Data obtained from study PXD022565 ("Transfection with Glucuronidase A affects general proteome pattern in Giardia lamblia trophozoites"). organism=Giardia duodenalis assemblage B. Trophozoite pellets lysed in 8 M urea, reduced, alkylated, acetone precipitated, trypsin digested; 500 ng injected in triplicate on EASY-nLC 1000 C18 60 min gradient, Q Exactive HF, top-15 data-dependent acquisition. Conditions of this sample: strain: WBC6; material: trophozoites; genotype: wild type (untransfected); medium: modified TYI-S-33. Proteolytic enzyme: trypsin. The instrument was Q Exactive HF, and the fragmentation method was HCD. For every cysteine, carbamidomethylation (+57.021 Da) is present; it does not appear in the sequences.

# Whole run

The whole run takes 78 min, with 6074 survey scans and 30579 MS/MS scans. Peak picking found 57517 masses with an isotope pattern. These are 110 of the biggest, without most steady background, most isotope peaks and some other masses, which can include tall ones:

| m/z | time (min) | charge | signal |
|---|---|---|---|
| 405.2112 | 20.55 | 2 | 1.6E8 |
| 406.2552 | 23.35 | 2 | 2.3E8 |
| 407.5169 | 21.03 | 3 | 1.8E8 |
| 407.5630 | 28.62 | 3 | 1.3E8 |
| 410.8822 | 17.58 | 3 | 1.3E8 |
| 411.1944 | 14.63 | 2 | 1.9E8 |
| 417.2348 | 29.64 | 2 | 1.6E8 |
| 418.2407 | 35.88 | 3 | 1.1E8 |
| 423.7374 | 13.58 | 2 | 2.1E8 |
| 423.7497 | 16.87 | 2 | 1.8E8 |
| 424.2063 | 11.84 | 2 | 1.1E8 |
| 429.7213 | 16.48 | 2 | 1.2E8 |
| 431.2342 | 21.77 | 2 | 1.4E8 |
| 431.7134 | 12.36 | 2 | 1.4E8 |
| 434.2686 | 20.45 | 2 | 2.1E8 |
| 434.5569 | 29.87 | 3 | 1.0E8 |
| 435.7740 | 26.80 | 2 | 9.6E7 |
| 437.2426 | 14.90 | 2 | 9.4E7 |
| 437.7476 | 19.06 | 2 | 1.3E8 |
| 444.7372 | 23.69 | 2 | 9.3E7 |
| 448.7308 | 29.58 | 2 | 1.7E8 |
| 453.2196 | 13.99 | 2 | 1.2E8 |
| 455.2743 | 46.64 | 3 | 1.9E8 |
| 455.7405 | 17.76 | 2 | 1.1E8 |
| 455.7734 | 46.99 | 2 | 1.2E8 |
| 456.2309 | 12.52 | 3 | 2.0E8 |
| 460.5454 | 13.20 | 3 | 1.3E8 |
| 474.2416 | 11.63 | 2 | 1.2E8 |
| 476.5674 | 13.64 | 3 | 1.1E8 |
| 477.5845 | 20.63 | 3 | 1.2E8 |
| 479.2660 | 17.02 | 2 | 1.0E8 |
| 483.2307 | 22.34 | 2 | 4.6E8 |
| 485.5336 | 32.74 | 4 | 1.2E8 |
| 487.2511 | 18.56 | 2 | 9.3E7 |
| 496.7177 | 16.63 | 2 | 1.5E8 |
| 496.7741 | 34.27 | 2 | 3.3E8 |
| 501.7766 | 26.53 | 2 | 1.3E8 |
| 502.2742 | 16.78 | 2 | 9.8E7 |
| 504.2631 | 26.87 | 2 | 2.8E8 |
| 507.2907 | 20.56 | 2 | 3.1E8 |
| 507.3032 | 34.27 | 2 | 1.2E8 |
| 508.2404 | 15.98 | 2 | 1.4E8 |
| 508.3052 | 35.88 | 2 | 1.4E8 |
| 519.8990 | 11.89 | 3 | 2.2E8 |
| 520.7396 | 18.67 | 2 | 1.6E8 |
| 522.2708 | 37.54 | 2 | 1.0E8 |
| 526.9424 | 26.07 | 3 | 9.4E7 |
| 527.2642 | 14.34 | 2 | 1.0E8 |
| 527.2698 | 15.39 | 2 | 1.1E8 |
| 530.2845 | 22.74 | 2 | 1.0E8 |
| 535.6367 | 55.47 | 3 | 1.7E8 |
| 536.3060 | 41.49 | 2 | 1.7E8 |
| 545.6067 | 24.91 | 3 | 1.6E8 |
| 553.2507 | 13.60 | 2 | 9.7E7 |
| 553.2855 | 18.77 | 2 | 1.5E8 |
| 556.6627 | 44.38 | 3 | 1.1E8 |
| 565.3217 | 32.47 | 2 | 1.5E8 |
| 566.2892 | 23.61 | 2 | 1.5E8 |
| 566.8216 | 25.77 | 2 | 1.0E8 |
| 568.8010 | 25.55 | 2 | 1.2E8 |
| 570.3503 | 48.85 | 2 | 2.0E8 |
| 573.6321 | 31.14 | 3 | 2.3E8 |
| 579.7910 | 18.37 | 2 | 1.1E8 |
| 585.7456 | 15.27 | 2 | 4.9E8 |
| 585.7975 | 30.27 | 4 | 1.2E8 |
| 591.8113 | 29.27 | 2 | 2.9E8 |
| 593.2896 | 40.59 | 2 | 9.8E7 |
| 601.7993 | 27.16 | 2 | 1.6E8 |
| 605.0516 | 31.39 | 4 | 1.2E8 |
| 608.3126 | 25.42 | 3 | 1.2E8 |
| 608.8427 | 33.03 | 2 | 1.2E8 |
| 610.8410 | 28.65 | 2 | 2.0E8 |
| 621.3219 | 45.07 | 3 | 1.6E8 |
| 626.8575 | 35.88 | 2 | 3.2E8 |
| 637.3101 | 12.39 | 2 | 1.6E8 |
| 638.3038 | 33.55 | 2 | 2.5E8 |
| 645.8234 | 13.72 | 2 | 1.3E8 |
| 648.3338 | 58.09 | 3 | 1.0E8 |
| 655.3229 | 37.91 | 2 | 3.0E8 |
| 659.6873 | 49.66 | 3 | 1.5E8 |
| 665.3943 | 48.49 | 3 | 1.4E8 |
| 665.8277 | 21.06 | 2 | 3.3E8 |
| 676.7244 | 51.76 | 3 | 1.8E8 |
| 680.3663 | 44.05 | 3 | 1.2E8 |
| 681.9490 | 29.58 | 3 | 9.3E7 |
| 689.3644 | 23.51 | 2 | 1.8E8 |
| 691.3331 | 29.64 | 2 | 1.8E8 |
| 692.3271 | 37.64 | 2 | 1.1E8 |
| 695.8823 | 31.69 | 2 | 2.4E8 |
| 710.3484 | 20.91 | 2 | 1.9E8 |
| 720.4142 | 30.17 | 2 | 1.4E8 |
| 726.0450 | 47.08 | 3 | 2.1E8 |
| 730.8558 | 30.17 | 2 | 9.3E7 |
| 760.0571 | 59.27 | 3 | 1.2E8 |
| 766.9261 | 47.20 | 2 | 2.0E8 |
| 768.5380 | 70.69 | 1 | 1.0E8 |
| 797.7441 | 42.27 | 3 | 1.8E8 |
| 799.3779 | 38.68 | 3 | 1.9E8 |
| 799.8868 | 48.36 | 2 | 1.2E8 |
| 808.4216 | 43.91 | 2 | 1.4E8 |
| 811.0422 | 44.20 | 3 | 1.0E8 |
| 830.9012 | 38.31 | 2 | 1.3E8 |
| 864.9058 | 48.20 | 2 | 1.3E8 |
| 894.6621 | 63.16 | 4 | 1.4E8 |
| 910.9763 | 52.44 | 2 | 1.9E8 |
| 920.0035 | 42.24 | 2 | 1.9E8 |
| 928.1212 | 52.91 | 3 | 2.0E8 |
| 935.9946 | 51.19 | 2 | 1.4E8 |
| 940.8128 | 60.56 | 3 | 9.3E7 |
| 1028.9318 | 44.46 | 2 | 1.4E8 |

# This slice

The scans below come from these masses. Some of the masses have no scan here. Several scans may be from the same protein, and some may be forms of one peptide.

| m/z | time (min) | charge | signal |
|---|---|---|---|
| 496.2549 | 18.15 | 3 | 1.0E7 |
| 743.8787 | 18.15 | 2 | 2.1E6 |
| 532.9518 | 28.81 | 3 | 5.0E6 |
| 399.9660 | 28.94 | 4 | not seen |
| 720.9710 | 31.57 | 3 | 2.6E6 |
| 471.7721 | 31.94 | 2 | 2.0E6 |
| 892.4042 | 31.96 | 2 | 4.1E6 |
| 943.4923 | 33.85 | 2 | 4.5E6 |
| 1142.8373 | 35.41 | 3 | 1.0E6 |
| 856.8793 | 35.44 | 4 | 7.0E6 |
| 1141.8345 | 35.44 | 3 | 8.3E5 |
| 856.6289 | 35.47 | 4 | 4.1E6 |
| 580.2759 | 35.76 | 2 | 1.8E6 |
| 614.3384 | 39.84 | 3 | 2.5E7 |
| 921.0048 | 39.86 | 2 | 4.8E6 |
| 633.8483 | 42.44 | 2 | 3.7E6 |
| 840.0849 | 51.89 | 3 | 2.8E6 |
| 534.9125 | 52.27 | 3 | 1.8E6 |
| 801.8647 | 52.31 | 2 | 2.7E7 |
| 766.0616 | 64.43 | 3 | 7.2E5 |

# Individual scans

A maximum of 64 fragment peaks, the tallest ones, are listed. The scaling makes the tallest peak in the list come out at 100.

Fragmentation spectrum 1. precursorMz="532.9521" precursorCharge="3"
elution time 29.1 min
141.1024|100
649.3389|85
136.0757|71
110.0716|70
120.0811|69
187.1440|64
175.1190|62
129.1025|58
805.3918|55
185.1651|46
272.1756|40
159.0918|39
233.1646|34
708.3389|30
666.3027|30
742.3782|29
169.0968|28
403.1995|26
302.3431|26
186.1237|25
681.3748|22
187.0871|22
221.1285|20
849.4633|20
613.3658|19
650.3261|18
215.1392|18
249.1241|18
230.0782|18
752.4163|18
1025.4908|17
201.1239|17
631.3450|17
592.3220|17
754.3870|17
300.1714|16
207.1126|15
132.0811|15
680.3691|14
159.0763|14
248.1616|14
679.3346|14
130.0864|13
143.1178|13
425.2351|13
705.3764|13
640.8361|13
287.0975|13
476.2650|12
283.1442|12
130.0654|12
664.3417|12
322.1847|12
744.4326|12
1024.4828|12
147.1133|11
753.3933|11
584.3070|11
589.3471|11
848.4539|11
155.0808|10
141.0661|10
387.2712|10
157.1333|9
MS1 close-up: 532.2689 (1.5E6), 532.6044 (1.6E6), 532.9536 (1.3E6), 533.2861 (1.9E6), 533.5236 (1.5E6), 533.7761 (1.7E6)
Peak annotations: 110.0716 is Imm-H, 136.0757 is Imm-Y, 159.0918 is Imm-W, 175.1190 is y1, 272.1756 is a2, 300.1714 is b2, 387.2712 is y3, 592.3220 is y9²⁺, 613.3658 is y5, 640.8361 is y10-NH3²⁺, 649.3389 is y10²⁺, 742.3782 is y11²⁺
Suggested sequence: LWNYNHRPELVR
Confidence: very strong

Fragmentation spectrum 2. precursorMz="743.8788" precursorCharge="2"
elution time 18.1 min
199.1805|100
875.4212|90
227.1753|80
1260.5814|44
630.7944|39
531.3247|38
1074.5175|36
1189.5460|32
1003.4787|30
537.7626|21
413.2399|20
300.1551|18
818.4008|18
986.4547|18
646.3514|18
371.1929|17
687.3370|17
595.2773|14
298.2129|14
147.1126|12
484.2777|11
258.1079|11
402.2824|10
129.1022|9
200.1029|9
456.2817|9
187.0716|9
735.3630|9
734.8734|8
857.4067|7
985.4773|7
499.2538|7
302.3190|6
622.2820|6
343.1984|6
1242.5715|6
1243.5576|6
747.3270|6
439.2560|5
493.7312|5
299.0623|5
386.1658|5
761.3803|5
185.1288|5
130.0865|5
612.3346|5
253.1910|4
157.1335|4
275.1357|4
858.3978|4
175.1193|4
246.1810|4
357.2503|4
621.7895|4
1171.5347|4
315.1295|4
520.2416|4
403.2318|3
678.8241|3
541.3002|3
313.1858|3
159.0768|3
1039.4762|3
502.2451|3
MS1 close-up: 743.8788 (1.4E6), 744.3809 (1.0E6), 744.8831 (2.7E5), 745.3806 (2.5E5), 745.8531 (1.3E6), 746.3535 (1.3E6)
Peak annotations: 129.1022 is y1-H2O, 130.0865 is y1-NH3, 147.1126 is y1, 157.1335 is int LA-CO, 159.0768 is int AD-CO, 185.1288 is int LA, 187.0716 is int AD, 199.1805 is a2, 200.1029 is int AQ, 227.1753 is b2, 246.1810 is y2, 258.1079 is int ADA, 298.2129 is b3, 300.1551 is int LAD, 315.1295 is int DAQ, 371.1929 is int LADA, 386.1658 is int ADAQ, 402.2824 is y3, 413.2399 is b4, 456.2817 is a5, 484.2777 is b5, 493.7312 is y9-NH3²⁺, 502.2451 is y9²⁺, 531.3247 is y4, 537.7626 is y10²⁺, 595.2773 is y11²⁺, 612.3346 is b6, 621.7895 is y12-H2O²⁺, 622.2820 is y12-NH3²⁺, 630.7944 is y12²⁺, 646.3514 is y5, 678.8241 is y13-NH3²⁺, 687.3370 is y13²⁺, 734.8734 is precursor-H2O²⁺, 735.3630 is precursor-NH3²⁺, 761.3803 is y6, 818.4008 is y7, 857.4067 is y8-H2O, 858.3978 is y8-NH3, 875.4212 is y8, 985.4773 is y9-H2O, 986.4547 is y9-NH3, 1003.4787 is y9, 1074.5175 is y10, 1171.5347 is y11-H2O, 1189.5460 is y11, 1242.5715 is y12-H2O, 1243.5576 is y12-NH3, 1260.5814 is y12
Suggested sequence: LLADAQGGDDERVK
Confidence: very strong

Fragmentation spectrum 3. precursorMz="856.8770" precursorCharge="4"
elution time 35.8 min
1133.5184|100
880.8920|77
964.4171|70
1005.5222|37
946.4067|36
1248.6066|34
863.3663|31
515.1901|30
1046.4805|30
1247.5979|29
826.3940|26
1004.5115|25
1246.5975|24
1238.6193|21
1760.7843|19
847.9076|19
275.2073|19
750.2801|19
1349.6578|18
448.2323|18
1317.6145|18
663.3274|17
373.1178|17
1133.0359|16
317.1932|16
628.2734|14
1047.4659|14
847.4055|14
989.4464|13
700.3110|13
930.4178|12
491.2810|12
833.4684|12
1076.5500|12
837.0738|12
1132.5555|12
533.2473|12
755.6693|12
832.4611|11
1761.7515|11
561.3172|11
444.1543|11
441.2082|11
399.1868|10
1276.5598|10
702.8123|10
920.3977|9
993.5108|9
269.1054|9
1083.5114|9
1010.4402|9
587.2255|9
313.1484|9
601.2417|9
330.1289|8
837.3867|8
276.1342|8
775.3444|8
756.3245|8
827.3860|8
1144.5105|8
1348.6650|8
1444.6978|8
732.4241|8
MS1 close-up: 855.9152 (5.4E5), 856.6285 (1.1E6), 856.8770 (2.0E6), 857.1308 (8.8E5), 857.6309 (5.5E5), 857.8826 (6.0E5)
Peak annotations: 275.2073 is y2, 276.1342 is y7³⁺, 313.1484 is int PTN, 373.1178 is int PDC, 441.2082 is int PTNQ, 444.1543 is int PDCA, 491.2810 is y4, 515.1901 is int PDCAA, 587.2255 is b5, 601.2417 is int PTNQC, 628.2734 is int PDCAAI, 663.3274 is y6, 700.3110 is int PTNQCV, 702.8123 is b12²⁺, 750.2801 is b6, 826.3940 is y7, 863.3663 is b7, 880.8920 is b15²⁺, 930.4178 is y17²⁺, 946.4067 is b8-H2O, 964.4171 is b8, 989.4464 is y8, 1010.4402 is y18²⁺, 1046.4805 is y9, 1133.5184 is y10, 1144.5105 is b10-H2O, 1246.5975 is y11, 1247.5979 is y11 iso1, 1248.6066 is y11 iso2, 1276.5598 is b11, 1317.6145 is y12, 1760.7843 is b15
Suggested sequence: CTSTHYLTPTNQCVPDCAAISGYYGDTDKK selected as M+1
Confidence: very strong

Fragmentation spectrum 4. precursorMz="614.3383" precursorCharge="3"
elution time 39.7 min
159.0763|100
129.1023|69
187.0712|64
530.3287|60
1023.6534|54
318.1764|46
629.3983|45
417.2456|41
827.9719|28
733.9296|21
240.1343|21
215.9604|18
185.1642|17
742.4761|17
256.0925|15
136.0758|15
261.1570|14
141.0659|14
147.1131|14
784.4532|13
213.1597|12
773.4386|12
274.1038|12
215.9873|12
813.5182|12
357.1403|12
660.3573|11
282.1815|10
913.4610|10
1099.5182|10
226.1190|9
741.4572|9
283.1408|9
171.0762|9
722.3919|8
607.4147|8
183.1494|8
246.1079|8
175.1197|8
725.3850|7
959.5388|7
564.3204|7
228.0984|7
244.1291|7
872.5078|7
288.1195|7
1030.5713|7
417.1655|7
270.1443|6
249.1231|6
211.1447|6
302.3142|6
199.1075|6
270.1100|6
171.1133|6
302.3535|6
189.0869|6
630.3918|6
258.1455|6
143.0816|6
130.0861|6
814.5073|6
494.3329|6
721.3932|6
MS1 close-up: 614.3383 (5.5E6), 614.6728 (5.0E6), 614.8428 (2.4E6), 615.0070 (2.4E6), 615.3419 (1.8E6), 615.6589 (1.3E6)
Peak annotations: 129.1023 is y1-H2O, 130.0861 is y1-NH3, 147.1131 is y1, 159.0763 is a2, 171.0762 is int ST-H2O, 183.1494 is int PL-CO, 185.1642 is int IV-CO, 187.0712 is b2, 189.0869 is int ST, 211.1447 is int PL, 213.1597 is int IV, 240.1343 is int EK-H2O, 244.1291 is y2-NH3, 246.1079 is a3, 256.0925 is b3-H2O, 258.1455 is int EK, 261.1570 is y2, 270.1100 is int TGE-H2O, 274.1038 is b3, 282.1815 is int PLA, 288.1195 is int TGE, 318.1764 is y3, 357.1403 is b4-H2O, 417.2456 is y4, 494.3329 is int PLAIV, 530.3287 is y5, 607.4147 is int PLAIVL, 629.3983 is y6, 733.9296 is y14²⁺, 742.4761 is y7, 784.4532 is y15²⁺, 813.5182 is y8, 827.9719 is y16²⁺, 1023.6534 is y10, 1099.5182 is b11
Suggested sequence: DASTGEEKPLAIVLVGNK
Confidence: very strong

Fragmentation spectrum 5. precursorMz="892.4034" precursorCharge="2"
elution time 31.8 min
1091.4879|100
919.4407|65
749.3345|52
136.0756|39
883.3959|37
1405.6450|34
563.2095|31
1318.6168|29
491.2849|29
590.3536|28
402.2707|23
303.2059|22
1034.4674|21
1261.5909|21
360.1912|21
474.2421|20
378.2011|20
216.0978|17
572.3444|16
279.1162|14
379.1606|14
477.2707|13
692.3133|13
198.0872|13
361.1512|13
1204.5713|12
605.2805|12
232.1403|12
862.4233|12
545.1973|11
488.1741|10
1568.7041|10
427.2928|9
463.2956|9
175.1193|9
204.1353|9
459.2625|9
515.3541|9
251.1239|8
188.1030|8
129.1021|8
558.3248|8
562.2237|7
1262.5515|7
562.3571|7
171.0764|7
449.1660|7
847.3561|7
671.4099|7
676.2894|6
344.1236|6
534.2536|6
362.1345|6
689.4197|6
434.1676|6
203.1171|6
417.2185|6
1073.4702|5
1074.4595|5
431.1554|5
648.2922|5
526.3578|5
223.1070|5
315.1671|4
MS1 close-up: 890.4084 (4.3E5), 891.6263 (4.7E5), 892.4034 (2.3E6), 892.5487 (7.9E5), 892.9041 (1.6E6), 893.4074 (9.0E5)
Peak annotations: 136.0756 is Imm-Y, 175.1193 is y1, 188.1030 is a2, 198.0872 is b2-H2O, 216.0978 is b2, 232.1403 is y2, 315.1671 is int SGGI, 361.1512 is b3-H2O, 362.1345 is b3-NH3, 379.1606 is b3, 417.2185 is y4, 449.1660 is b4-NH3, 474.2421 is y5, 562.2237 is b6-H2O, 563.2095 is b6-NH3, 605.2805 is y6, 676.2894 is b7-NH3, 692.3133 is y7, 749.3345 is y8, 847.3561 is b9-H2O, 862.4233 is y9, 883.3959 is precursor-H2O²⁺, 919.4407 is y10, 1034.4674 is y11, 1073.4702 is y12-H2O, 1074.4595 is y12-NH3, 1091.4879 is y12, 1204.5713 is y13, 1261.5909 is y14, 1318.6168 is y15, 1405.6450 is y16, 1568.7041 is y17
Suggested sequence: QSYSGGIGDGLGSMGNAGR
Confidence: very strong

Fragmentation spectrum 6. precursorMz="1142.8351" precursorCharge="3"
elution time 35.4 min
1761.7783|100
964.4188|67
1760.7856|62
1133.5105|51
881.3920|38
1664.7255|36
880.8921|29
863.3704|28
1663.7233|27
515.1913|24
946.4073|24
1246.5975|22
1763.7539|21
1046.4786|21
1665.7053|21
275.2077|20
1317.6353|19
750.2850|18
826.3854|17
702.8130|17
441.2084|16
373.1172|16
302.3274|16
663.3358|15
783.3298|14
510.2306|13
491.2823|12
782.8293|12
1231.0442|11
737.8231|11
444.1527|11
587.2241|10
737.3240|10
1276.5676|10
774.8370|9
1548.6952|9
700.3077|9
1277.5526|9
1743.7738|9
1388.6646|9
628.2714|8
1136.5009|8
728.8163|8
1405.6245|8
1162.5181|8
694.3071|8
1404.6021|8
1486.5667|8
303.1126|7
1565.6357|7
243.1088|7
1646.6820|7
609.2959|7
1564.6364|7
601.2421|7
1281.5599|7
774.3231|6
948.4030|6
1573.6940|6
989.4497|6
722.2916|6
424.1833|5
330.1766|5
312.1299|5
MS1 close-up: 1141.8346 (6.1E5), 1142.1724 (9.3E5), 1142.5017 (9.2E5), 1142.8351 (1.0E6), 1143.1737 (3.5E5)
Peak annotations: 275.2077 is y2, 303.1126 is int CAA, 373.1172 is int PDC, 444.1527 is int PDCA, 491.2823 is y4, 515.1913 is int PDCAA, 587.2241 is b5, 628.2714 is int PDCAAI, 663.3358 is y6, 694.3071 is b12-H2O²⁺, 722.2916 is a6, 750.2850 is b6, 774.3231 is b13-H2O²⁺, 783.3298 is b13²⁺, 826.3854 is y7, 863.3704 is b7, 880.8921 is y16²⁺, 881.3920 is b15²⁺, 946.4073 is b8-H2O, 964.4188 is b8, 989.4497 is y8, 1046.4786 is y9, 1133.5105 is y10, 1136.5009 is precursor-NH3³⁺, 1162.5181 is b10, 1231.0442 is y22²⁺, 1246.5975 is y11, 1277.5526 is b11, 1281.5599 is y23²⁺, 1317.6353 is y12, 1388.6646 is y13, 1405.6245 is b12, 1548.6952 is y14, 1565.6357 is b13, 1573.6940 is y28-NH3²⁺, 1646.6820 is b14-H2O, 1663.7233 is y15, 1664.7255 is b14, 1743.7738 is b15-H2O, 1760.7856 is y16, 1761.7783 is b15
Suggested sequence: CTSTHYLTPTN(deam)QCVPDCAAISGYYGDTDKK selected as M+2
Confidence: moderate
Also possible: CTSTHYLTPTNQCVPDCAAISGYYGDTDKK selected as M+3 (very weak); CTSTHYLTPTNQ(deam)CVPDCAAISGYYGDTDKK selected as M+2 (very weak)
Either deamidation, or the instrument picked a heavier isotope.

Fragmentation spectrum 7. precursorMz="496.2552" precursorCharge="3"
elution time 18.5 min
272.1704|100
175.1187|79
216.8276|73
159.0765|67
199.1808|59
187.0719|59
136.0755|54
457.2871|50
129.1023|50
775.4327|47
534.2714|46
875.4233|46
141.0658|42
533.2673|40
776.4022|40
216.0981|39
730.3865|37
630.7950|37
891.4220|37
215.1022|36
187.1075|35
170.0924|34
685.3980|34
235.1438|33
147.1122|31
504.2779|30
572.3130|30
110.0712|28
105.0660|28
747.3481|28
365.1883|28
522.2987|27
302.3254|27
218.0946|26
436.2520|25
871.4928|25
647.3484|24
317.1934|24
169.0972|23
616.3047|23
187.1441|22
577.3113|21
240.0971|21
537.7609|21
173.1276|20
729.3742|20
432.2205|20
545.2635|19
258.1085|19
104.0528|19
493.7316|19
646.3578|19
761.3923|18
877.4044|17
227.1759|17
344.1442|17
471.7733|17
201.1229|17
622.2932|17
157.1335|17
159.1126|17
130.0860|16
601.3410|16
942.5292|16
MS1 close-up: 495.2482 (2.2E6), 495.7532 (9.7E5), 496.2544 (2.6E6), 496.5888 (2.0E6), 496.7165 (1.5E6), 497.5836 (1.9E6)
Same neutral mass as scan 2, at another charge and at about the same time. Shared peaks include scan 2's b2, y1, y5, y6, y8, y10²⁺ and y12²⁺.
Peak annotations: 129.1023 is y1-H2O, 130.0860 is y1-NH3, 147.1122 is y1, 199.1808 is a2, 227.1759 is b2, 493.7316 is y9-NH3²⁺, 537.7609 is y10²⁺, 622.2932 is y12-NH3²⁺, 630.7950 is y12²⁺, 646.3578 is y5, 761.3923 is y6, 875.4233 is y8
Suggested sequence: LLADAQGGDDERVK
Confidence: strong
Likely interfering peptide: VDELTDAAR, charge 2, m/z 495.25; its peaks: 175.1187 is y1, 215.1022 is b2, 317.1934 is y3, 344.1442 is b3, 432.2205 is y4, 533.2673 is y5

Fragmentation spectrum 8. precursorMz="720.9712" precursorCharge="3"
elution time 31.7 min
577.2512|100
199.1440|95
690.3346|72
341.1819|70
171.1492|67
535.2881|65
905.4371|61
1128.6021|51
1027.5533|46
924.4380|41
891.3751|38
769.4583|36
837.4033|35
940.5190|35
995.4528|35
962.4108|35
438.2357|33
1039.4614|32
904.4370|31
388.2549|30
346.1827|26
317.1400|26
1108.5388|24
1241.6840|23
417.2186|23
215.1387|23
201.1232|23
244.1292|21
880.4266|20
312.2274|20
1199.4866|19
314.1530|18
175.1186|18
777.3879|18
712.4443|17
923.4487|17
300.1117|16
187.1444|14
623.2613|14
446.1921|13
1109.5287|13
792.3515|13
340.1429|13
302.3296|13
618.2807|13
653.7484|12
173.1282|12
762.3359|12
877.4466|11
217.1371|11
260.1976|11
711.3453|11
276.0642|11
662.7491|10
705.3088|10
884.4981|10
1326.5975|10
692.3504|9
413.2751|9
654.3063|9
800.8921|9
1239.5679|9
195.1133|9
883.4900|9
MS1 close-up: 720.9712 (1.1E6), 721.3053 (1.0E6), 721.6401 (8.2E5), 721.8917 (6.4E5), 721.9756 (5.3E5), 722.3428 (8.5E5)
Peak annotations: 175.1186 is y1, 300.1117 is b2-NH3, 317.1400 is b2, 346.1827 is y3, 417.2186 is y4, 446.1921 is b8²⁺, 577.2512 is y5, 618.2807 is b5, 653.7484 is b12-H2O²⁺, 662.7491 is b12²⁺, 690.3346 is y6, 705.3088 is b6, 762.3359 is b7, 837.4033 is y7, 891.3751 is b8, 924.4380 is y8, 962.4108 is b9, 1039.4614 is y9, 1199.4866 is y10
Suggested sequence: CRPGFSGEACDSFICAGNR
Confidence: very strong
Likely interfering peptide: AMHPDAPALPPPPQ, charge 2, m/z 719.86; its peaks: 244.1292 is y2, 340.1429 is b3, 341.1819 is y3, 438.2357 is y4, 535.2881 is y5, 623.2613 is b6, 904.4370 is b9

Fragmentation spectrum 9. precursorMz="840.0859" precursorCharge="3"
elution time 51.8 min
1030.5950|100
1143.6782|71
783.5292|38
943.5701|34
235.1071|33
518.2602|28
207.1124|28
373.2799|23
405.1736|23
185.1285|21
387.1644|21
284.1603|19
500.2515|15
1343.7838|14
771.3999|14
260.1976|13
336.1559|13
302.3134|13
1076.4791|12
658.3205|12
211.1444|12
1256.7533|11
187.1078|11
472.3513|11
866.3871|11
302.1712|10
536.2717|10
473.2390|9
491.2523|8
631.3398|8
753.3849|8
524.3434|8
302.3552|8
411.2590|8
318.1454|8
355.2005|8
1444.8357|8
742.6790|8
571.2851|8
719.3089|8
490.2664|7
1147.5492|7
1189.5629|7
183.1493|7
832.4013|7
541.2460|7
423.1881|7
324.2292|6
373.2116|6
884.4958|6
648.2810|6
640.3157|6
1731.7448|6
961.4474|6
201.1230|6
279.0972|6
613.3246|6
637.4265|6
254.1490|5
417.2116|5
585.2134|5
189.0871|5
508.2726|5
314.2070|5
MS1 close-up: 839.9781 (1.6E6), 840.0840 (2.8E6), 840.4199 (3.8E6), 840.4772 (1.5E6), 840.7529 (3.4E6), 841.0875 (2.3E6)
Peak annotations: 185.1285 is b2, 648.2810 is y5, 719.3089 is y6, 832.4013 is y7, 961.4474 is y8, 1076.4791 is y9, 1189.5629 is y10
Suggested sequence: ALVDTTTKLEEQIDELAEENEK
Confidence: strong
Likely interfering peptide: AYTSLLSCPTLVIIK, charge 2, m/z 839.98; its peaks: 235.1071 is b2, 260.1976 is y2, 336.1559 is b3, 373.2799 is y3, 423.1881 is b4, 472.3513 is y4, 536.2717 is b5, 783.5292 is y7, 943.5701 is y8, 1030.5950 is y9, 1143.6782 is y10, 1444.8357 is y13

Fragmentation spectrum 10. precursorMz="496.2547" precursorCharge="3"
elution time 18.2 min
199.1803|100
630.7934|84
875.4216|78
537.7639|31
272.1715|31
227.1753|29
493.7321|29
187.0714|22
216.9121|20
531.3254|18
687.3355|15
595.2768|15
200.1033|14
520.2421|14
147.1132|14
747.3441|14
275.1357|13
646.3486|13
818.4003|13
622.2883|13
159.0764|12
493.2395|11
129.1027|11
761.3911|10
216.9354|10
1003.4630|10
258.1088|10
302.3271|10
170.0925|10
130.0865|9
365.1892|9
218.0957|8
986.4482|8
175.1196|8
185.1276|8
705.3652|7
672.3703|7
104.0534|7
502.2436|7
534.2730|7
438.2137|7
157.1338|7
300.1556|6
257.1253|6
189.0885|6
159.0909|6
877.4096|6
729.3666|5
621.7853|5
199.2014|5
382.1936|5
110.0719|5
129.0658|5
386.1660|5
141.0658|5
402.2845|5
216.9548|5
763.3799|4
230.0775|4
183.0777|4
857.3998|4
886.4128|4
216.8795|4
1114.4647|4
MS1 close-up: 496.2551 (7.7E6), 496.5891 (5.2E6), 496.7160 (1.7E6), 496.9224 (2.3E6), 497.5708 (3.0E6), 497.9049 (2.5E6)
The same neutral mass as scan 2, in a different charge state and at about the same time. Recurring here: that scan's y5, y7, y8, y9²⁺, y10²⁺, y11²⁺, y12²⁺ and y13²⁺.
Peak annotations: 129.1027 is y1-H2O, 130.0865 is y1-NH3, 147.1132 is y1, 157.1338 is int LA-CO, 159.0764 is int AD-CO, 185.1276 is int LA, 187.0714 is int AD, 199.1803 is a2, 200.1033 is int AQ, 227.1753 is b2, 230.0775 is int GGD, 257.1253 is int AQG, 258.1088 is int ADA, 300.1556 is int LAD, 386.1660 is int ADAQ, 402.2845 is y3, 438.2137 is y8²⁺, 493.2395 is y9-H2O²⁺, 493.7321 is y9-NH3²⁺, 502.2436 is y9²⁺, 531.3254 is y4, 537.7639 is y10²⁺, 595.2768 is y11²⁺, 621.7853 is y12-H2O²⁺, 622.2883 is y12-NH3²⁺, 630.7934 is y12²⁺, 646.3486 is y5, 687.3355 is y13²⁺, 818.4003 is y7, 875.4216 is y8, 986.4482 is y9-NH3
Suggested sequence: LLADAQGGDDERVK
Confidence: very strong

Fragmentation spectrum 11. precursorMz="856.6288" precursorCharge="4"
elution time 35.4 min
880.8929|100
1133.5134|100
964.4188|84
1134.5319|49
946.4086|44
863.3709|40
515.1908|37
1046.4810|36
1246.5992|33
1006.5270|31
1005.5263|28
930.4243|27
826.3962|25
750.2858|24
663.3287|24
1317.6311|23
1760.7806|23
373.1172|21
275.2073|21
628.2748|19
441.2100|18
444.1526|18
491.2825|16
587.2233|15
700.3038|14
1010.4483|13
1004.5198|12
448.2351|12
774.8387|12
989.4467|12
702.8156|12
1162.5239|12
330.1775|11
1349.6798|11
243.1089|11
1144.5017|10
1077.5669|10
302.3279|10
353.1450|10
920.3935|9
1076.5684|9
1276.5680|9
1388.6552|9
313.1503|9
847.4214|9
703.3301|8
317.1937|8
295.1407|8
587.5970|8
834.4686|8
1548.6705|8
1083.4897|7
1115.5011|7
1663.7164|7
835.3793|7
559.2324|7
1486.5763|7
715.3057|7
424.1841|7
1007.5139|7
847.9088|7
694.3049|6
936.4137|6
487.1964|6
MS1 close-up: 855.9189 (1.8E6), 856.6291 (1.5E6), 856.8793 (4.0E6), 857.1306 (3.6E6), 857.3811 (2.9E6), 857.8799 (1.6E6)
Peak annotations: 243.1089 is int NQ, 275.2073 is y2, 295.1407 is y5-NH3²⁺, 313.1503 is int PTN, 373.1172 is int PDC, 441.2100 is int PTNQ, 444.1526 is int PDCA, 491.2825 is y4, 515.1908 is int PDCAA, 559.2324 is a5, 587.2233 is b5, 587.5970 is y16³⁺, 628.2748 is int PDCAAI, 663.3287 is y6, 694.3049 is b12-NH3²⁺, 700.3038 is int PTNQCV, 702.8156 is b12²⁺, 750.2858 is b6, 774.8387 is y14²⁺, 826.3962 is y7, 835.3793 is a7, 863.3709 is b7, 880.8929 is b15²⁺, 930.4243 is y17²⁺, 946.4086 is b8-H2O, 964.4188 is b8, 989.4467 is y8, 1010.4483 is y18²⁺, 1046.4810 is y9, 1115.5011 is y10-H2O, 1133.5134 is y10, 1144.5017 is b10-H2O, 1162.5239 is b10, 1246.5992 is y11, 1276.5680 is b11, 1317.6311 is y12, 1388.6552 is y13, 1663.7164 is b14, 1760.7806 is b15
Suggested sequence: CTSTHYLTPTNQCVPDCAAISGYYGDTDKK
Confidence: very strong

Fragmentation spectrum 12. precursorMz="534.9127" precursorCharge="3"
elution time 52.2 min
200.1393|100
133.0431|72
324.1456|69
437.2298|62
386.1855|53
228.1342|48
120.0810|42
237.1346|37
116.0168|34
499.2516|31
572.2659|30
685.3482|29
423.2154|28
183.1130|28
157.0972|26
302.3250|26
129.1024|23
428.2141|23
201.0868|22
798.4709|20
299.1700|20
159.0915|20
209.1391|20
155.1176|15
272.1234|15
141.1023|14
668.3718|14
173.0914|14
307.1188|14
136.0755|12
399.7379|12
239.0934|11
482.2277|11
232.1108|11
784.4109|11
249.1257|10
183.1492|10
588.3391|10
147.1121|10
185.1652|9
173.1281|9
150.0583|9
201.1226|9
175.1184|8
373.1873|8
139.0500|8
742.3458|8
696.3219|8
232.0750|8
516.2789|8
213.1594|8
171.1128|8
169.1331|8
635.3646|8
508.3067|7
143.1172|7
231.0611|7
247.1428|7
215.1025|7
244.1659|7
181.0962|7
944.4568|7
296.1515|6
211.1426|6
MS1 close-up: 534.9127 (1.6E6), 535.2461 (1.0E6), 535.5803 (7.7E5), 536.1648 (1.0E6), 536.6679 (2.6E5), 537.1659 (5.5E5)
Peak annotations: 133.0431 is Imm-C(cam), 150.0583 is y1, 159.0915 is Imm-W, 200.1393 is a2, 228.1342 is b2, 249.1257 is y2, 272.1234 is int AEA, 299.1700 is b3, 373.1873 is int CVL, 386.1855 is y3, 423.2154 is int WHV, 428.2141 is b4, 437.2298 is int LWH, 482.2277 is b5-NH3, 499.2516 is b5, 572.2659 is y4, 685.3482 is y5, 784.4109 is y6, 944.4568 is y7
Suggested sequence: NLAEACCVLWHVM
Confidence: very strong

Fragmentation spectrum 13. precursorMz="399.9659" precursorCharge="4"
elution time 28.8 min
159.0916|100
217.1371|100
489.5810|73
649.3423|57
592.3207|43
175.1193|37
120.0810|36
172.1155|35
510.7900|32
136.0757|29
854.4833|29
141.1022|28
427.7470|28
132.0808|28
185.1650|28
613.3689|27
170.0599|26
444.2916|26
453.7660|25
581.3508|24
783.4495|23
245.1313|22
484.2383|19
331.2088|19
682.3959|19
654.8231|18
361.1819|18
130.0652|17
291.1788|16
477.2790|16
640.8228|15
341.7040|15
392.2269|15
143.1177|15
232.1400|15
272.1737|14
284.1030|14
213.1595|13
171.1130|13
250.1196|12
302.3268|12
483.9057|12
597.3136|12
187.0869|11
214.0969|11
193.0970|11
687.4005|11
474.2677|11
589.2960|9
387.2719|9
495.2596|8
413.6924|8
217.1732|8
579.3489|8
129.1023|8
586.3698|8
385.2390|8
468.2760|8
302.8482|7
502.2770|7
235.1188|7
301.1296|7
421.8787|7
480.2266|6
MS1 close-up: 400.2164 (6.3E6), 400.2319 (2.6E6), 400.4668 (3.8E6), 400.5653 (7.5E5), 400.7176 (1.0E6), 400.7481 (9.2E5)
The same neutral mass as scan 1, at another charge and at about the same time. Recurring here: that scan's y1, y3, y5, y9²⁺ and y10²⁺.
Peak annotations: 136.0757 is Imm-Y, 159.0916 is Imm-W, 175.1193 is y1, 272.1737 is a2, 302.8482 is y7³⁺, 361.1819 is b8³⁺, 385.2390 is y6²⁺, 387.2719 is y3, 453.7660 is y7²⁺, 495.2596 is y11³⁺, 502.2770 is y8-NH3²⁺, 510.7900 is y8²⁺, 592.3207 is y9²⁺, 613.3689 is y5, 640.8228 is y10-NH3²⁺, 649.3423 is y10²⁺
Suggested sequence: LWNYNHRPELVR
Confidence: very strong
Likely interfering peptide: MLVATTHLGVR, charge 3, m/z 399.90; its peaks: 245.1313 is b2, 331.2088 is y3, 444.2916 is y4, 581.3508 is y5, 682.3959 is y6, 783.4495 is y7, 854.4833 is y8

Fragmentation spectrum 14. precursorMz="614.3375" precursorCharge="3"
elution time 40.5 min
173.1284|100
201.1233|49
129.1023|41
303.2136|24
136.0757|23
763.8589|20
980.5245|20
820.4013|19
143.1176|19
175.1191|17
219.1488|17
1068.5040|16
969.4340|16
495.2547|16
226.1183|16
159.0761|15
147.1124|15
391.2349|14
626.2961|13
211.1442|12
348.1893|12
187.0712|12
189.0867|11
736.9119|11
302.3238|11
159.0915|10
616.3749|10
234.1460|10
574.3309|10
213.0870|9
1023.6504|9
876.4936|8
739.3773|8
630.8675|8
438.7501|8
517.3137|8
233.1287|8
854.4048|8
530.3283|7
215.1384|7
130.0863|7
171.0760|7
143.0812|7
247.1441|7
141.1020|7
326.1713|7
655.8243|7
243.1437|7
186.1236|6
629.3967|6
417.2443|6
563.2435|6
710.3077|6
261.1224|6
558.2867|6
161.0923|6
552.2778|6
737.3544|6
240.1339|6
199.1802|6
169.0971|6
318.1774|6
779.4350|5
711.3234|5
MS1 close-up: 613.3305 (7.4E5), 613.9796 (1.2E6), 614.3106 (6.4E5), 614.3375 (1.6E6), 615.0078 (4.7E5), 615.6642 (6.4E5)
Same precursor as scan 4. The peaks in common include that scan's b2, y1, y3, y4, y5, y6 and y10.
Peak annotations: 129.1023 is y1-H2O, 130.0863 is y1-NH3, 147.1124 is y1, 159.0761 is a2, 187.0712 is b2, 243.1437 is y2-H2O, 318.1774 is y3, 417.2443 is y4, 530.3283 is y5, 629.3967 is y6, 1023.6504 is y10
Suggested sequence: DASTGEEKPLAIVLVGNK
Confidence: strong

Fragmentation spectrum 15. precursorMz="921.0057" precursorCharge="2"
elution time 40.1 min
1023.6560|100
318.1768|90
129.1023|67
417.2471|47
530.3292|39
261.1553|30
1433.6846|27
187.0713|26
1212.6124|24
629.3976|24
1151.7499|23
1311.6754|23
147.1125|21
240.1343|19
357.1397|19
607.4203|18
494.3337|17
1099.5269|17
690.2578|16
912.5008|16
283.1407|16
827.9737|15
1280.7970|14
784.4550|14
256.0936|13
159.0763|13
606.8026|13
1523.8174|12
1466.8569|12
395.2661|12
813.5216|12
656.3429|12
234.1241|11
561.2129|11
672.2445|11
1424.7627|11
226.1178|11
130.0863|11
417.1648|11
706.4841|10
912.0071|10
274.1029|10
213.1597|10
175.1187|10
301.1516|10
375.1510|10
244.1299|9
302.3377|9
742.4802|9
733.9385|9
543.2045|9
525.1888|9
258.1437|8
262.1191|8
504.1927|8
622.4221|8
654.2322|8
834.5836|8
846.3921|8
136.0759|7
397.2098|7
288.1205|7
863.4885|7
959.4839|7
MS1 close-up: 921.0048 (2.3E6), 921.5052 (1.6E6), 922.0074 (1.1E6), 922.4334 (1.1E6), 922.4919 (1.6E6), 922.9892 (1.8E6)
Same neutral mass as scan 4, in a different charge state and at about the same time. Shared peaks include that scan's y5, y6, y7, y8, y10, y14²⁺, y15²⁺ and y16²⁺.
Peak annotations: 129.1023 is y1-H2O, 130.0863 is y1-NH3, 147.1125 is y1, 159.0763 is a2, 187.0713 is b2, 213.1597 is int IV, 240.1343 is int EK-H2O, 244.1299 is y2-NH3, 256.0936 is b3-H2O, 258.1437 is int EK, 261.1553 is y2, 274.1029 is b3, 288.1205 is int TGE, 301.1516 is y3-NH3, 318.1768 is y3, 357.1397 is b4-H2O, 375.1510 is b4, 395.2661 is int PLAI, 417.1648 is int TGEE, 417.2471 is y4, 494.3337 is int PLAIV, 530.3292 is y5, 543.2045 is b6-H2O, 561.2129 is b6, 606.8026 is b12²⁺, 607.4203 is int PLAIVL, 629.3976 is y6, 656.3429 is b13²⁺, 672.2445 is b7-H2O, 690.2578 is b7, 733.9385 is y14²⁺, 742.4802 is y7, 784.4550 is y15²⁺, 813.5216 is y8, 827.9737 is y16²⁺, 863.4885 is y17²⁺, 912.0071 is precursor-H2O²⁺, 912.5008 is precursor-H2O²⁺ iso1, 1023.6560 is y10, 1099.5269 is b11, 1151.7499 is y11, 1212.6124 is b12, 1280.7970 is y12, 1311.6754 is b13, 1424.7627 is b14, 1466.8569 is y14, 1523.8174 is b15
Suggested sequence: DASTGEEKPLAIVLVGNK
Confidence: very strong

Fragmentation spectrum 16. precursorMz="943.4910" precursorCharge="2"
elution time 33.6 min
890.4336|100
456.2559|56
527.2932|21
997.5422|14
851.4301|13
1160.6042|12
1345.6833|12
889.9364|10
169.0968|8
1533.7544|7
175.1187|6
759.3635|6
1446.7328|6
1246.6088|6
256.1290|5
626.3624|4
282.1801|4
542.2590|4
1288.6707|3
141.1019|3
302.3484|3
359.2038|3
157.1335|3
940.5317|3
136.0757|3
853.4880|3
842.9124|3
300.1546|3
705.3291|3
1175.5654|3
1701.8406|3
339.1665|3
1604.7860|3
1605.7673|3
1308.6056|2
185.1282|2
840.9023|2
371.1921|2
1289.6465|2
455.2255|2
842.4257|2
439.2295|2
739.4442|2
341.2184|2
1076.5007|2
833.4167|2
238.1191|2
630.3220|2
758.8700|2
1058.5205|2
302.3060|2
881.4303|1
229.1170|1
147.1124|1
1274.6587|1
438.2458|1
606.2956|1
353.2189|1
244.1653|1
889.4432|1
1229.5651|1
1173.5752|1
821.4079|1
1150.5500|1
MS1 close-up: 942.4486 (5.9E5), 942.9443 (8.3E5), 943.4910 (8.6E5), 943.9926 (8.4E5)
Peak annotations: 136.0757 is Imm-Y, 141.1019 is int PA-CO, 157.1335 is a2, 169.0968 is int PA, 175.1187 is y1, 185.1282 is b2, 238.1191 is int PAS-H2O, 256.1290 is int PAS, 282.1801 is b3, 353.2189 is b4, 359.2038 is y3, 438.2458 is y4-H2O, 439.2295 is y4-NH3, 456.2559 is y4, 527.2932 is y5, 542.2590 is int PASTGQ, 626.3624 is y6, 739.4442 is y7, 758.8700 is y15-NH3²⁺, 842.4257 is y17-H2O²⁺, 842.9124 is y17-NH3²⁺, 851.4301 is y17²⁺, 853.4880 is y8, 889.4432 is b9, 997.5422 is y10, 1160.6042 is y11, 1288.6707 is y12, 1345.6833 is y13, 1446.7328 is y14, 1533.7544 is y15, 1701.8406 is y17
Suggested sequence: ALPASTGQYGSNLVAPPSR
Confidence: very strong

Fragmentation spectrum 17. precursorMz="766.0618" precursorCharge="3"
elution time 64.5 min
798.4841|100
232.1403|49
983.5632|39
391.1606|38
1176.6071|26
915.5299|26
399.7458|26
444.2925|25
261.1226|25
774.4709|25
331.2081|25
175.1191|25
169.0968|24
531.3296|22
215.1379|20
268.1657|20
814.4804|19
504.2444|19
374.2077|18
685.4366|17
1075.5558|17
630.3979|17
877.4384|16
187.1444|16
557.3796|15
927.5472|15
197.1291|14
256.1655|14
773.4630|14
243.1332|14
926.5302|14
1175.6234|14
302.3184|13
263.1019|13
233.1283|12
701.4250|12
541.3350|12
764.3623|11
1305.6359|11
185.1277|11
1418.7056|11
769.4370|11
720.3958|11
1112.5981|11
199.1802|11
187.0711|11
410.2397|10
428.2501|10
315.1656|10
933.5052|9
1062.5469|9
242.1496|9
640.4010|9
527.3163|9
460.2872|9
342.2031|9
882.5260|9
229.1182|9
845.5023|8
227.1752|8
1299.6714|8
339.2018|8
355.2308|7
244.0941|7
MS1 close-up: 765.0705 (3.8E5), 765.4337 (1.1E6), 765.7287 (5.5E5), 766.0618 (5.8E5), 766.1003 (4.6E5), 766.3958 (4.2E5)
Peak annotations: 175.1191 is y1, 232.1403 is y2, 263.1019 is b2, 331.2081 is y3, 339.2018 is int QLP, 355.2308 is int QLL, 374.2077 is int LPY, 391.1606 is b3, 444.2925 is y4, 504.2444 is b4, 557.3796 is y5, 685.4366 is y6, 764.3623 is b6, 814.4804 is y7, 877.4384 is b7, 915.5299 is y8, 1075.5558 is y9, 1176.6071 is y10, 1305.6359 is y11
Suggested sequence: FDQLPYILETCTEQLLVGR selected as M+1
Confidence: very strong

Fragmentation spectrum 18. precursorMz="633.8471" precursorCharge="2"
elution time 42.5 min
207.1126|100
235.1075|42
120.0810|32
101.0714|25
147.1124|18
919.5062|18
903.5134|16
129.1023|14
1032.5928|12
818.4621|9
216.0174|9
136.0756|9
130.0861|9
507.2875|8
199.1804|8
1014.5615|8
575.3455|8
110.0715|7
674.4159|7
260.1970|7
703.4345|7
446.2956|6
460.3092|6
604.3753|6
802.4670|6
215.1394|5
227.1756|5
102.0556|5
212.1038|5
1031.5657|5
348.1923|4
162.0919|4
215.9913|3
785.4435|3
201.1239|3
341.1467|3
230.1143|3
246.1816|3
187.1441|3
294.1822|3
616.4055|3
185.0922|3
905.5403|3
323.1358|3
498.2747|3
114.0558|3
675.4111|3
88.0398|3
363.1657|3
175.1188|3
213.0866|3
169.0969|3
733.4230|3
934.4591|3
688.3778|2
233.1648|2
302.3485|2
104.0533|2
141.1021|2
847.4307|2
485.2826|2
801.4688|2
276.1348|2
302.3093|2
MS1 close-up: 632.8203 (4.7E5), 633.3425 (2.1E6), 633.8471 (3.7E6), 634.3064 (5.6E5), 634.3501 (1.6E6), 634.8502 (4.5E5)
Peak annotations: 88.0398 is Imm-D, 120.0810 is Imm-F, 129.1023 is y1-H2O, 130.0861 is y1-NH3, 147.1124 is y1, 187.1441 is int LT-CO, 201.1239 is int IS, 207.1126 is a2, 215.1394 is int LT, 235.1075 is b2, 246.1816 is y2, 348.1923 is b3, 446.2956 is y4, 616.4055 is y6, 703.4345 is y7, 818.4621 is y8, 919.5062 is y9, 1032.5928 is y10
Suggested sequence: SFLTDSGISIVK
Confidence: strong

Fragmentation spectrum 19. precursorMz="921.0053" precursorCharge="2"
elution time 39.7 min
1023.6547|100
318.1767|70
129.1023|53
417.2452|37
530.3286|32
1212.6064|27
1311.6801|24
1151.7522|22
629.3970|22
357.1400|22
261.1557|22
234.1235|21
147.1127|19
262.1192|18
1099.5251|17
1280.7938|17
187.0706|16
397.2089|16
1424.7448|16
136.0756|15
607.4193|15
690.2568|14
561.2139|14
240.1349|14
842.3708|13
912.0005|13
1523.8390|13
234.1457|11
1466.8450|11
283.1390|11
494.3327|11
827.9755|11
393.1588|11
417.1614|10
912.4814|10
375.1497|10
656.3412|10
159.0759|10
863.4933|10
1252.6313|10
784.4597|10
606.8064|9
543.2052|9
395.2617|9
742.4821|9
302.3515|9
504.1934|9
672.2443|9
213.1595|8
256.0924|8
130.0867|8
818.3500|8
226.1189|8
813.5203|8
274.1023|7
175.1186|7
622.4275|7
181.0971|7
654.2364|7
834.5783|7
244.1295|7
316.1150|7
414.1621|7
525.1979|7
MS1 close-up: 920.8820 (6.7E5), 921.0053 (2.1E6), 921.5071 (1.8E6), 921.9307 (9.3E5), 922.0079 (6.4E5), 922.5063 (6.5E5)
The same precursor as scan 15 and at about the same time. The peaks in common include scan 15's y8, y10, y11, y12, y14, y15²⁺, y16²⁺ and y17²⁺.
Peak annotations: 129.1023 is y1-H2O, 130.0867 is y1-NH3, 147.1127 is y1, 159.0759 is a2, 187.0706 is b2, 213.1595 is int IV, 244.1295 is y2-NH3, 256.0924 is b3-H2O, 261.1557 is y2, 274.1023 is b3, 316.1150 is int GEE, 318.1767 is y3, 357.1400 is b4-H2O, 375.1497 is b4, 395.2617 is int PLAI, 414.1621 is b5-H2O, 417.1614 is int TGEE, 417.2452 is y4, 494.3327 is int PLAIV, 530.3286 is y5, 543.2052 is b6-H2O, 561.2139 is b6, 606.8064 is b12²⁺, 607.4193 is int PLAIVL, 629.3970 is y6, 656.3412 is b13²⁺, 672.2443 is b7-H2O, 690.2568 is b7, 742.4821 is y7, 784.4597 is y15²⁺, 813.5203 is y8, 818.3500 is b8, 827.9755 is y16²⁺, 863.4933 is y17²⁺, 912.0005 is precursor-H2O²⁺, 912.4814 is precursor-NH3²⁺, 1023.6547 is y10, 1099.5251 is b11, 1151.7522 is y11, 1212.6064 is b12, 1280.7938 is y12, 1311.6801 is b13, 1424.7448 is b14, 1466.8450 is y14, 1523.8390 is b15
Suggested sequence: DASTGEEKPLAIVLVGNK
Confidence: very strong

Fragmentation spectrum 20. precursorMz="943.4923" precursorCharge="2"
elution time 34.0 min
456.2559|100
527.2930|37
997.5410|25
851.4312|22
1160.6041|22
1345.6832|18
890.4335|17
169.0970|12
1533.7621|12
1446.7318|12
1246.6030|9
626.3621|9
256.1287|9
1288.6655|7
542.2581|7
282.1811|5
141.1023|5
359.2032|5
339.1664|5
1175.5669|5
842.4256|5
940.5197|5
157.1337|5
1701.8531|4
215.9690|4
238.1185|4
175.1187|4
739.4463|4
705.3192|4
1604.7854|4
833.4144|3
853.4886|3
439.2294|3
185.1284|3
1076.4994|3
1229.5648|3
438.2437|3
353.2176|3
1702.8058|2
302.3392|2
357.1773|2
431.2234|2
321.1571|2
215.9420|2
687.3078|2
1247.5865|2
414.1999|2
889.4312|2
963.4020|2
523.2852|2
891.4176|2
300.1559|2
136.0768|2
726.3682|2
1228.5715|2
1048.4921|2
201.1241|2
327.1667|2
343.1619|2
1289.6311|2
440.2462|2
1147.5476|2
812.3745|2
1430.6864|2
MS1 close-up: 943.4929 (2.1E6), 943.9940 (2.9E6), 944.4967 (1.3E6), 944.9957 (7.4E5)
Same precursor as scan 16 and at about the same time. Shared peaks include scan 16's y10, y11, y12, y13, y14, y15, y17 and y17²⁺.
Peak annotations: 136.0768 is Imm-Y, 141.1023 is int PA-CO, 157.1337 is a2, 169.0970 is int PA, 175.1187 is y1, 185.1284 is b2, 238.1185 is int PAS-H2O, 256.1287 is int PAS, 282.1811 is b3, 353.2176 is b4, 357.1773 is int PAST, 359.2032 is y3, 414.1999 is int PASTG, 438.2437 is y4-H2O, 439.2294 is y4-NH3, 440.2462 is b5, 456.2559 is y4, 523.2852 is b6-H2O, 527.2930 is y5, 542.2581 is int PASTGQ, 626.3621 is y6, 739.4463 is y7, 842.4256 is y17-H2O²⁺, 851.4312 is y17²⁺, 853.4886 is y8, 940.5197 is y9, 997.5410 is y10, 1160.6041 is y11, 1288.6655 is y12, 1345.6832 is y13, 1446.7318 is y14, 1533.7621 is y15, 1701.8531 is y17
Suggested sequence: ALPASTGQYGSNLVAPPSR
Confidence: very strong

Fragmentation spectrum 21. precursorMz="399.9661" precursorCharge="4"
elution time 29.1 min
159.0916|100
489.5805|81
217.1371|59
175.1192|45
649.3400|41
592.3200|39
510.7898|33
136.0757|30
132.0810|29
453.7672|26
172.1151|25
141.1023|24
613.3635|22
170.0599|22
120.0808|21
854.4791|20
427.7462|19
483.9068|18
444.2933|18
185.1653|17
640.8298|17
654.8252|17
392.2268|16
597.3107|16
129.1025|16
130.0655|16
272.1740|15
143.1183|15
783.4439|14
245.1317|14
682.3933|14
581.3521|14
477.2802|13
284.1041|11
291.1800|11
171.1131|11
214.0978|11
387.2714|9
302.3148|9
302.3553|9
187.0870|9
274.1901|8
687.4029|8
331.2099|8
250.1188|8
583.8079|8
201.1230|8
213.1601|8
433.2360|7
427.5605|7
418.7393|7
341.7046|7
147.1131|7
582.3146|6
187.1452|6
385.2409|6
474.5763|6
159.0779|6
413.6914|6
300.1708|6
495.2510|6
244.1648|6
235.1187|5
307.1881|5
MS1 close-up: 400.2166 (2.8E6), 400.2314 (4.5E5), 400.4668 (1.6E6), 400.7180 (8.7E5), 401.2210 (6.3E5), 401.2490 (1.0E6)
Same precursor as scan 13 and at about the same time. Recurring here: that scan's y3, y5, y6²⁺, y7²⁺, y8²⁺, y9²⁺, y10²⁺ and y11³⁺.
Peak annotations: 136.0757 is Imm-Y, 159.0916 is Imm-W, 175.1192 is y1, 272.1740 is a2, 274.1901 is y2, 300.1708 is b2, 307.1881 is y5²⁺, 385.2409 is y6²⁺, 387.2714 is y3, 433.2360 is y10³⁺, 453.7672 is y7²⁺, 495.2510 is y11³⁺, 510.7898 is y8²⁺, 583.8079 is y9-NH3²⁺, 592.3200 is y9²⁺, 613.3635 is y5, 640.8298 is y10-NH3²⁺, 649.3400 is y10²⁺
Suggested sequence: LWNYNHRPELVR
Confidence: very strong
Likely interfering peptide: MLVATTHLGVR, charge 3, m/z 399.90; its peaks: 245.1317 is b2, 331.2099 is y3, 444.2933 is y4, 581.3521 is y5, 783.4439 is y7, 854.4791 is y8

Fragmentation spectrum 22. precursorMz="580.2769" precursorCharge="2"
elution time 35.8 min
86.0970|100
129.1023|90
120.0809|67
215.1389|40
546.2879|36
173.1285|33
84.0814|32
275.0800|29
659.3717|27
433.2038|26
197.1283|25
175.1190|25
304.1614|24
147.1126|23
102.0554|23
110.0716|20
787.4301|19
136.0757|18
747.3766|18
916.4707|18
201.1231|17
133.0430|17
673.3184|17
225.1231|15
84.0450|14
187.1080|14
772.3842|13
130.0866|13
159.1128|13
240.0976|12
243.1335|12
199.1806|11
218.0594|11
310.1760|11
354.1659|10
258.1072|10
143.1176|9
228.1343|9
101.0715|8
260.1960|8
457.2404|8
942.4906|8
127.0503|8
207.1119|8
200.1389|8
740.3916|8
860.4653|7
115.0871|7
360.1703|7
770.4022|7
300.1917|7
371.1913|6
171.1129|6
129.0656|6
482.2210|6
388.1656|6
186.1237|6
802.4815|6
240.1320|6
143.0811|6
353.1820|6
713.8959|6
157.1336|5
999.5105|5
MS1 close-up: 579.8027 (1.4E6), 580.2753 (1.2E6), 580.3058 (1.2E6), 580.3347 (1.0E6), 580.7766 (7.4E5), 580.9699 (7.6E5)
Peak annotations: 84.0450 is Imm-E-H2O, 84.0814 is Imm-K-NH3, 86.0970 is Imm-L/I, 102.0554 is Imm-E, 120.0809 is Imm-F, 129.1023 is y1-H2O, 130.0866 is y1-NH3, 133.0430 is a1, 136.0757 is Imm-Y, 147.1126 is y1, 218.0594 is b2, 228.1343 is int GGL, 275.0800 is b3, 300.1917 is int LVS, 310.1760 is y2, 360.1703 is a4, 388.1656 is b4, 457.2404 is y3, 673.3184 is y5, 772.3842 is y6, 942.4906 is y8, 999.5105 is y9
Suggested sequence: CGGLVSEFYK
Confidence: very strong
Likely interfering peptide: ELEQLLEER, charge 2, m/z 579.80; its peaks: 175.1190 is y1, 243.1335 is b2, 304.1614 is y2, 433.2038 is y3, 546.2879 is y4, 659.3717 is y5, 787.4301 is y6, 916.4707 is y7

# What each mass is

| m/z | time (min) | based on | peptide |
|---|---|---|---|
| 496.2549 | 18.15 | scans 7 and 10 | LLADAQGGDDERVK |
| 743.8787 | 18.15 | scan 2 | LLADAQGGDDERVK |
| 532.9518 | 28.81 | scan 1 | LWNYNHRPELVR |
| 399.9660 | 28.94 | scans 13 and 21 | LWNYNHRPELVR |
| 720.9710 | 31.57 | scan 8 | CRPGFSGEACDSFICAGNR |
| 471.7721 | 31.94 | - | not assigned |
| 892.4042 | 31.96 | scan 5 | QSYSGGIGDGLGSMGNAGR |
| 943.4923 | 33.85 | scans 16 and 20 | ALPASTGQYGSNLVAPPSR |
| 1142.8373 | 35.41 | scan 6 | CTSTHYLTPTN(deam)QCVPDCAAISGYYGDTDKK selected as M+2 (uncertain) |
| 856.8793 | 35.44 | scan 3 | CTSTHYLTPTNQCVPDCAAISGYYGDTDKK selected as M+1 |
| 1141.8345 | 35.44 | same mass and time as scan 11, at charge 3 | CTSTHYLTPTNQCVPDCAAISGYYGDTDKK |
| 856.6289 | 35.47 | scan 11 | CTSTHYLTPTNQCVPDCAAISGYYGDTDKK |
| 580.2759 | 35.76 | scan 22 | CGGLVSEFYK |
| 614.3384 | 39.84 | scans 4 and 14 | DASTGEEKPLAIVLVGNK |
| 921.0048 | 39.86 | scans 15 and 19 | DASTGEEKPLAIVLVGNK |
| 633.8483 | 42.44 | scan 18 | SFLTDSGISIVK |
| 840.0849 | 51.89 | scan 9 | ALVDTTTKLEEQIDELAEENEK |
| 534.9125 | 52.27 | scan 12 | NLAEACCVLWHVM |
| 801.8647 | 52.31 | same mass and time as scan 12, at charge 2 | NLAEACCVLWHVM |
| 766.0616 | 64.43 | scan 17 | FDQLPYILETCTEQLLVGR selected as M+1 |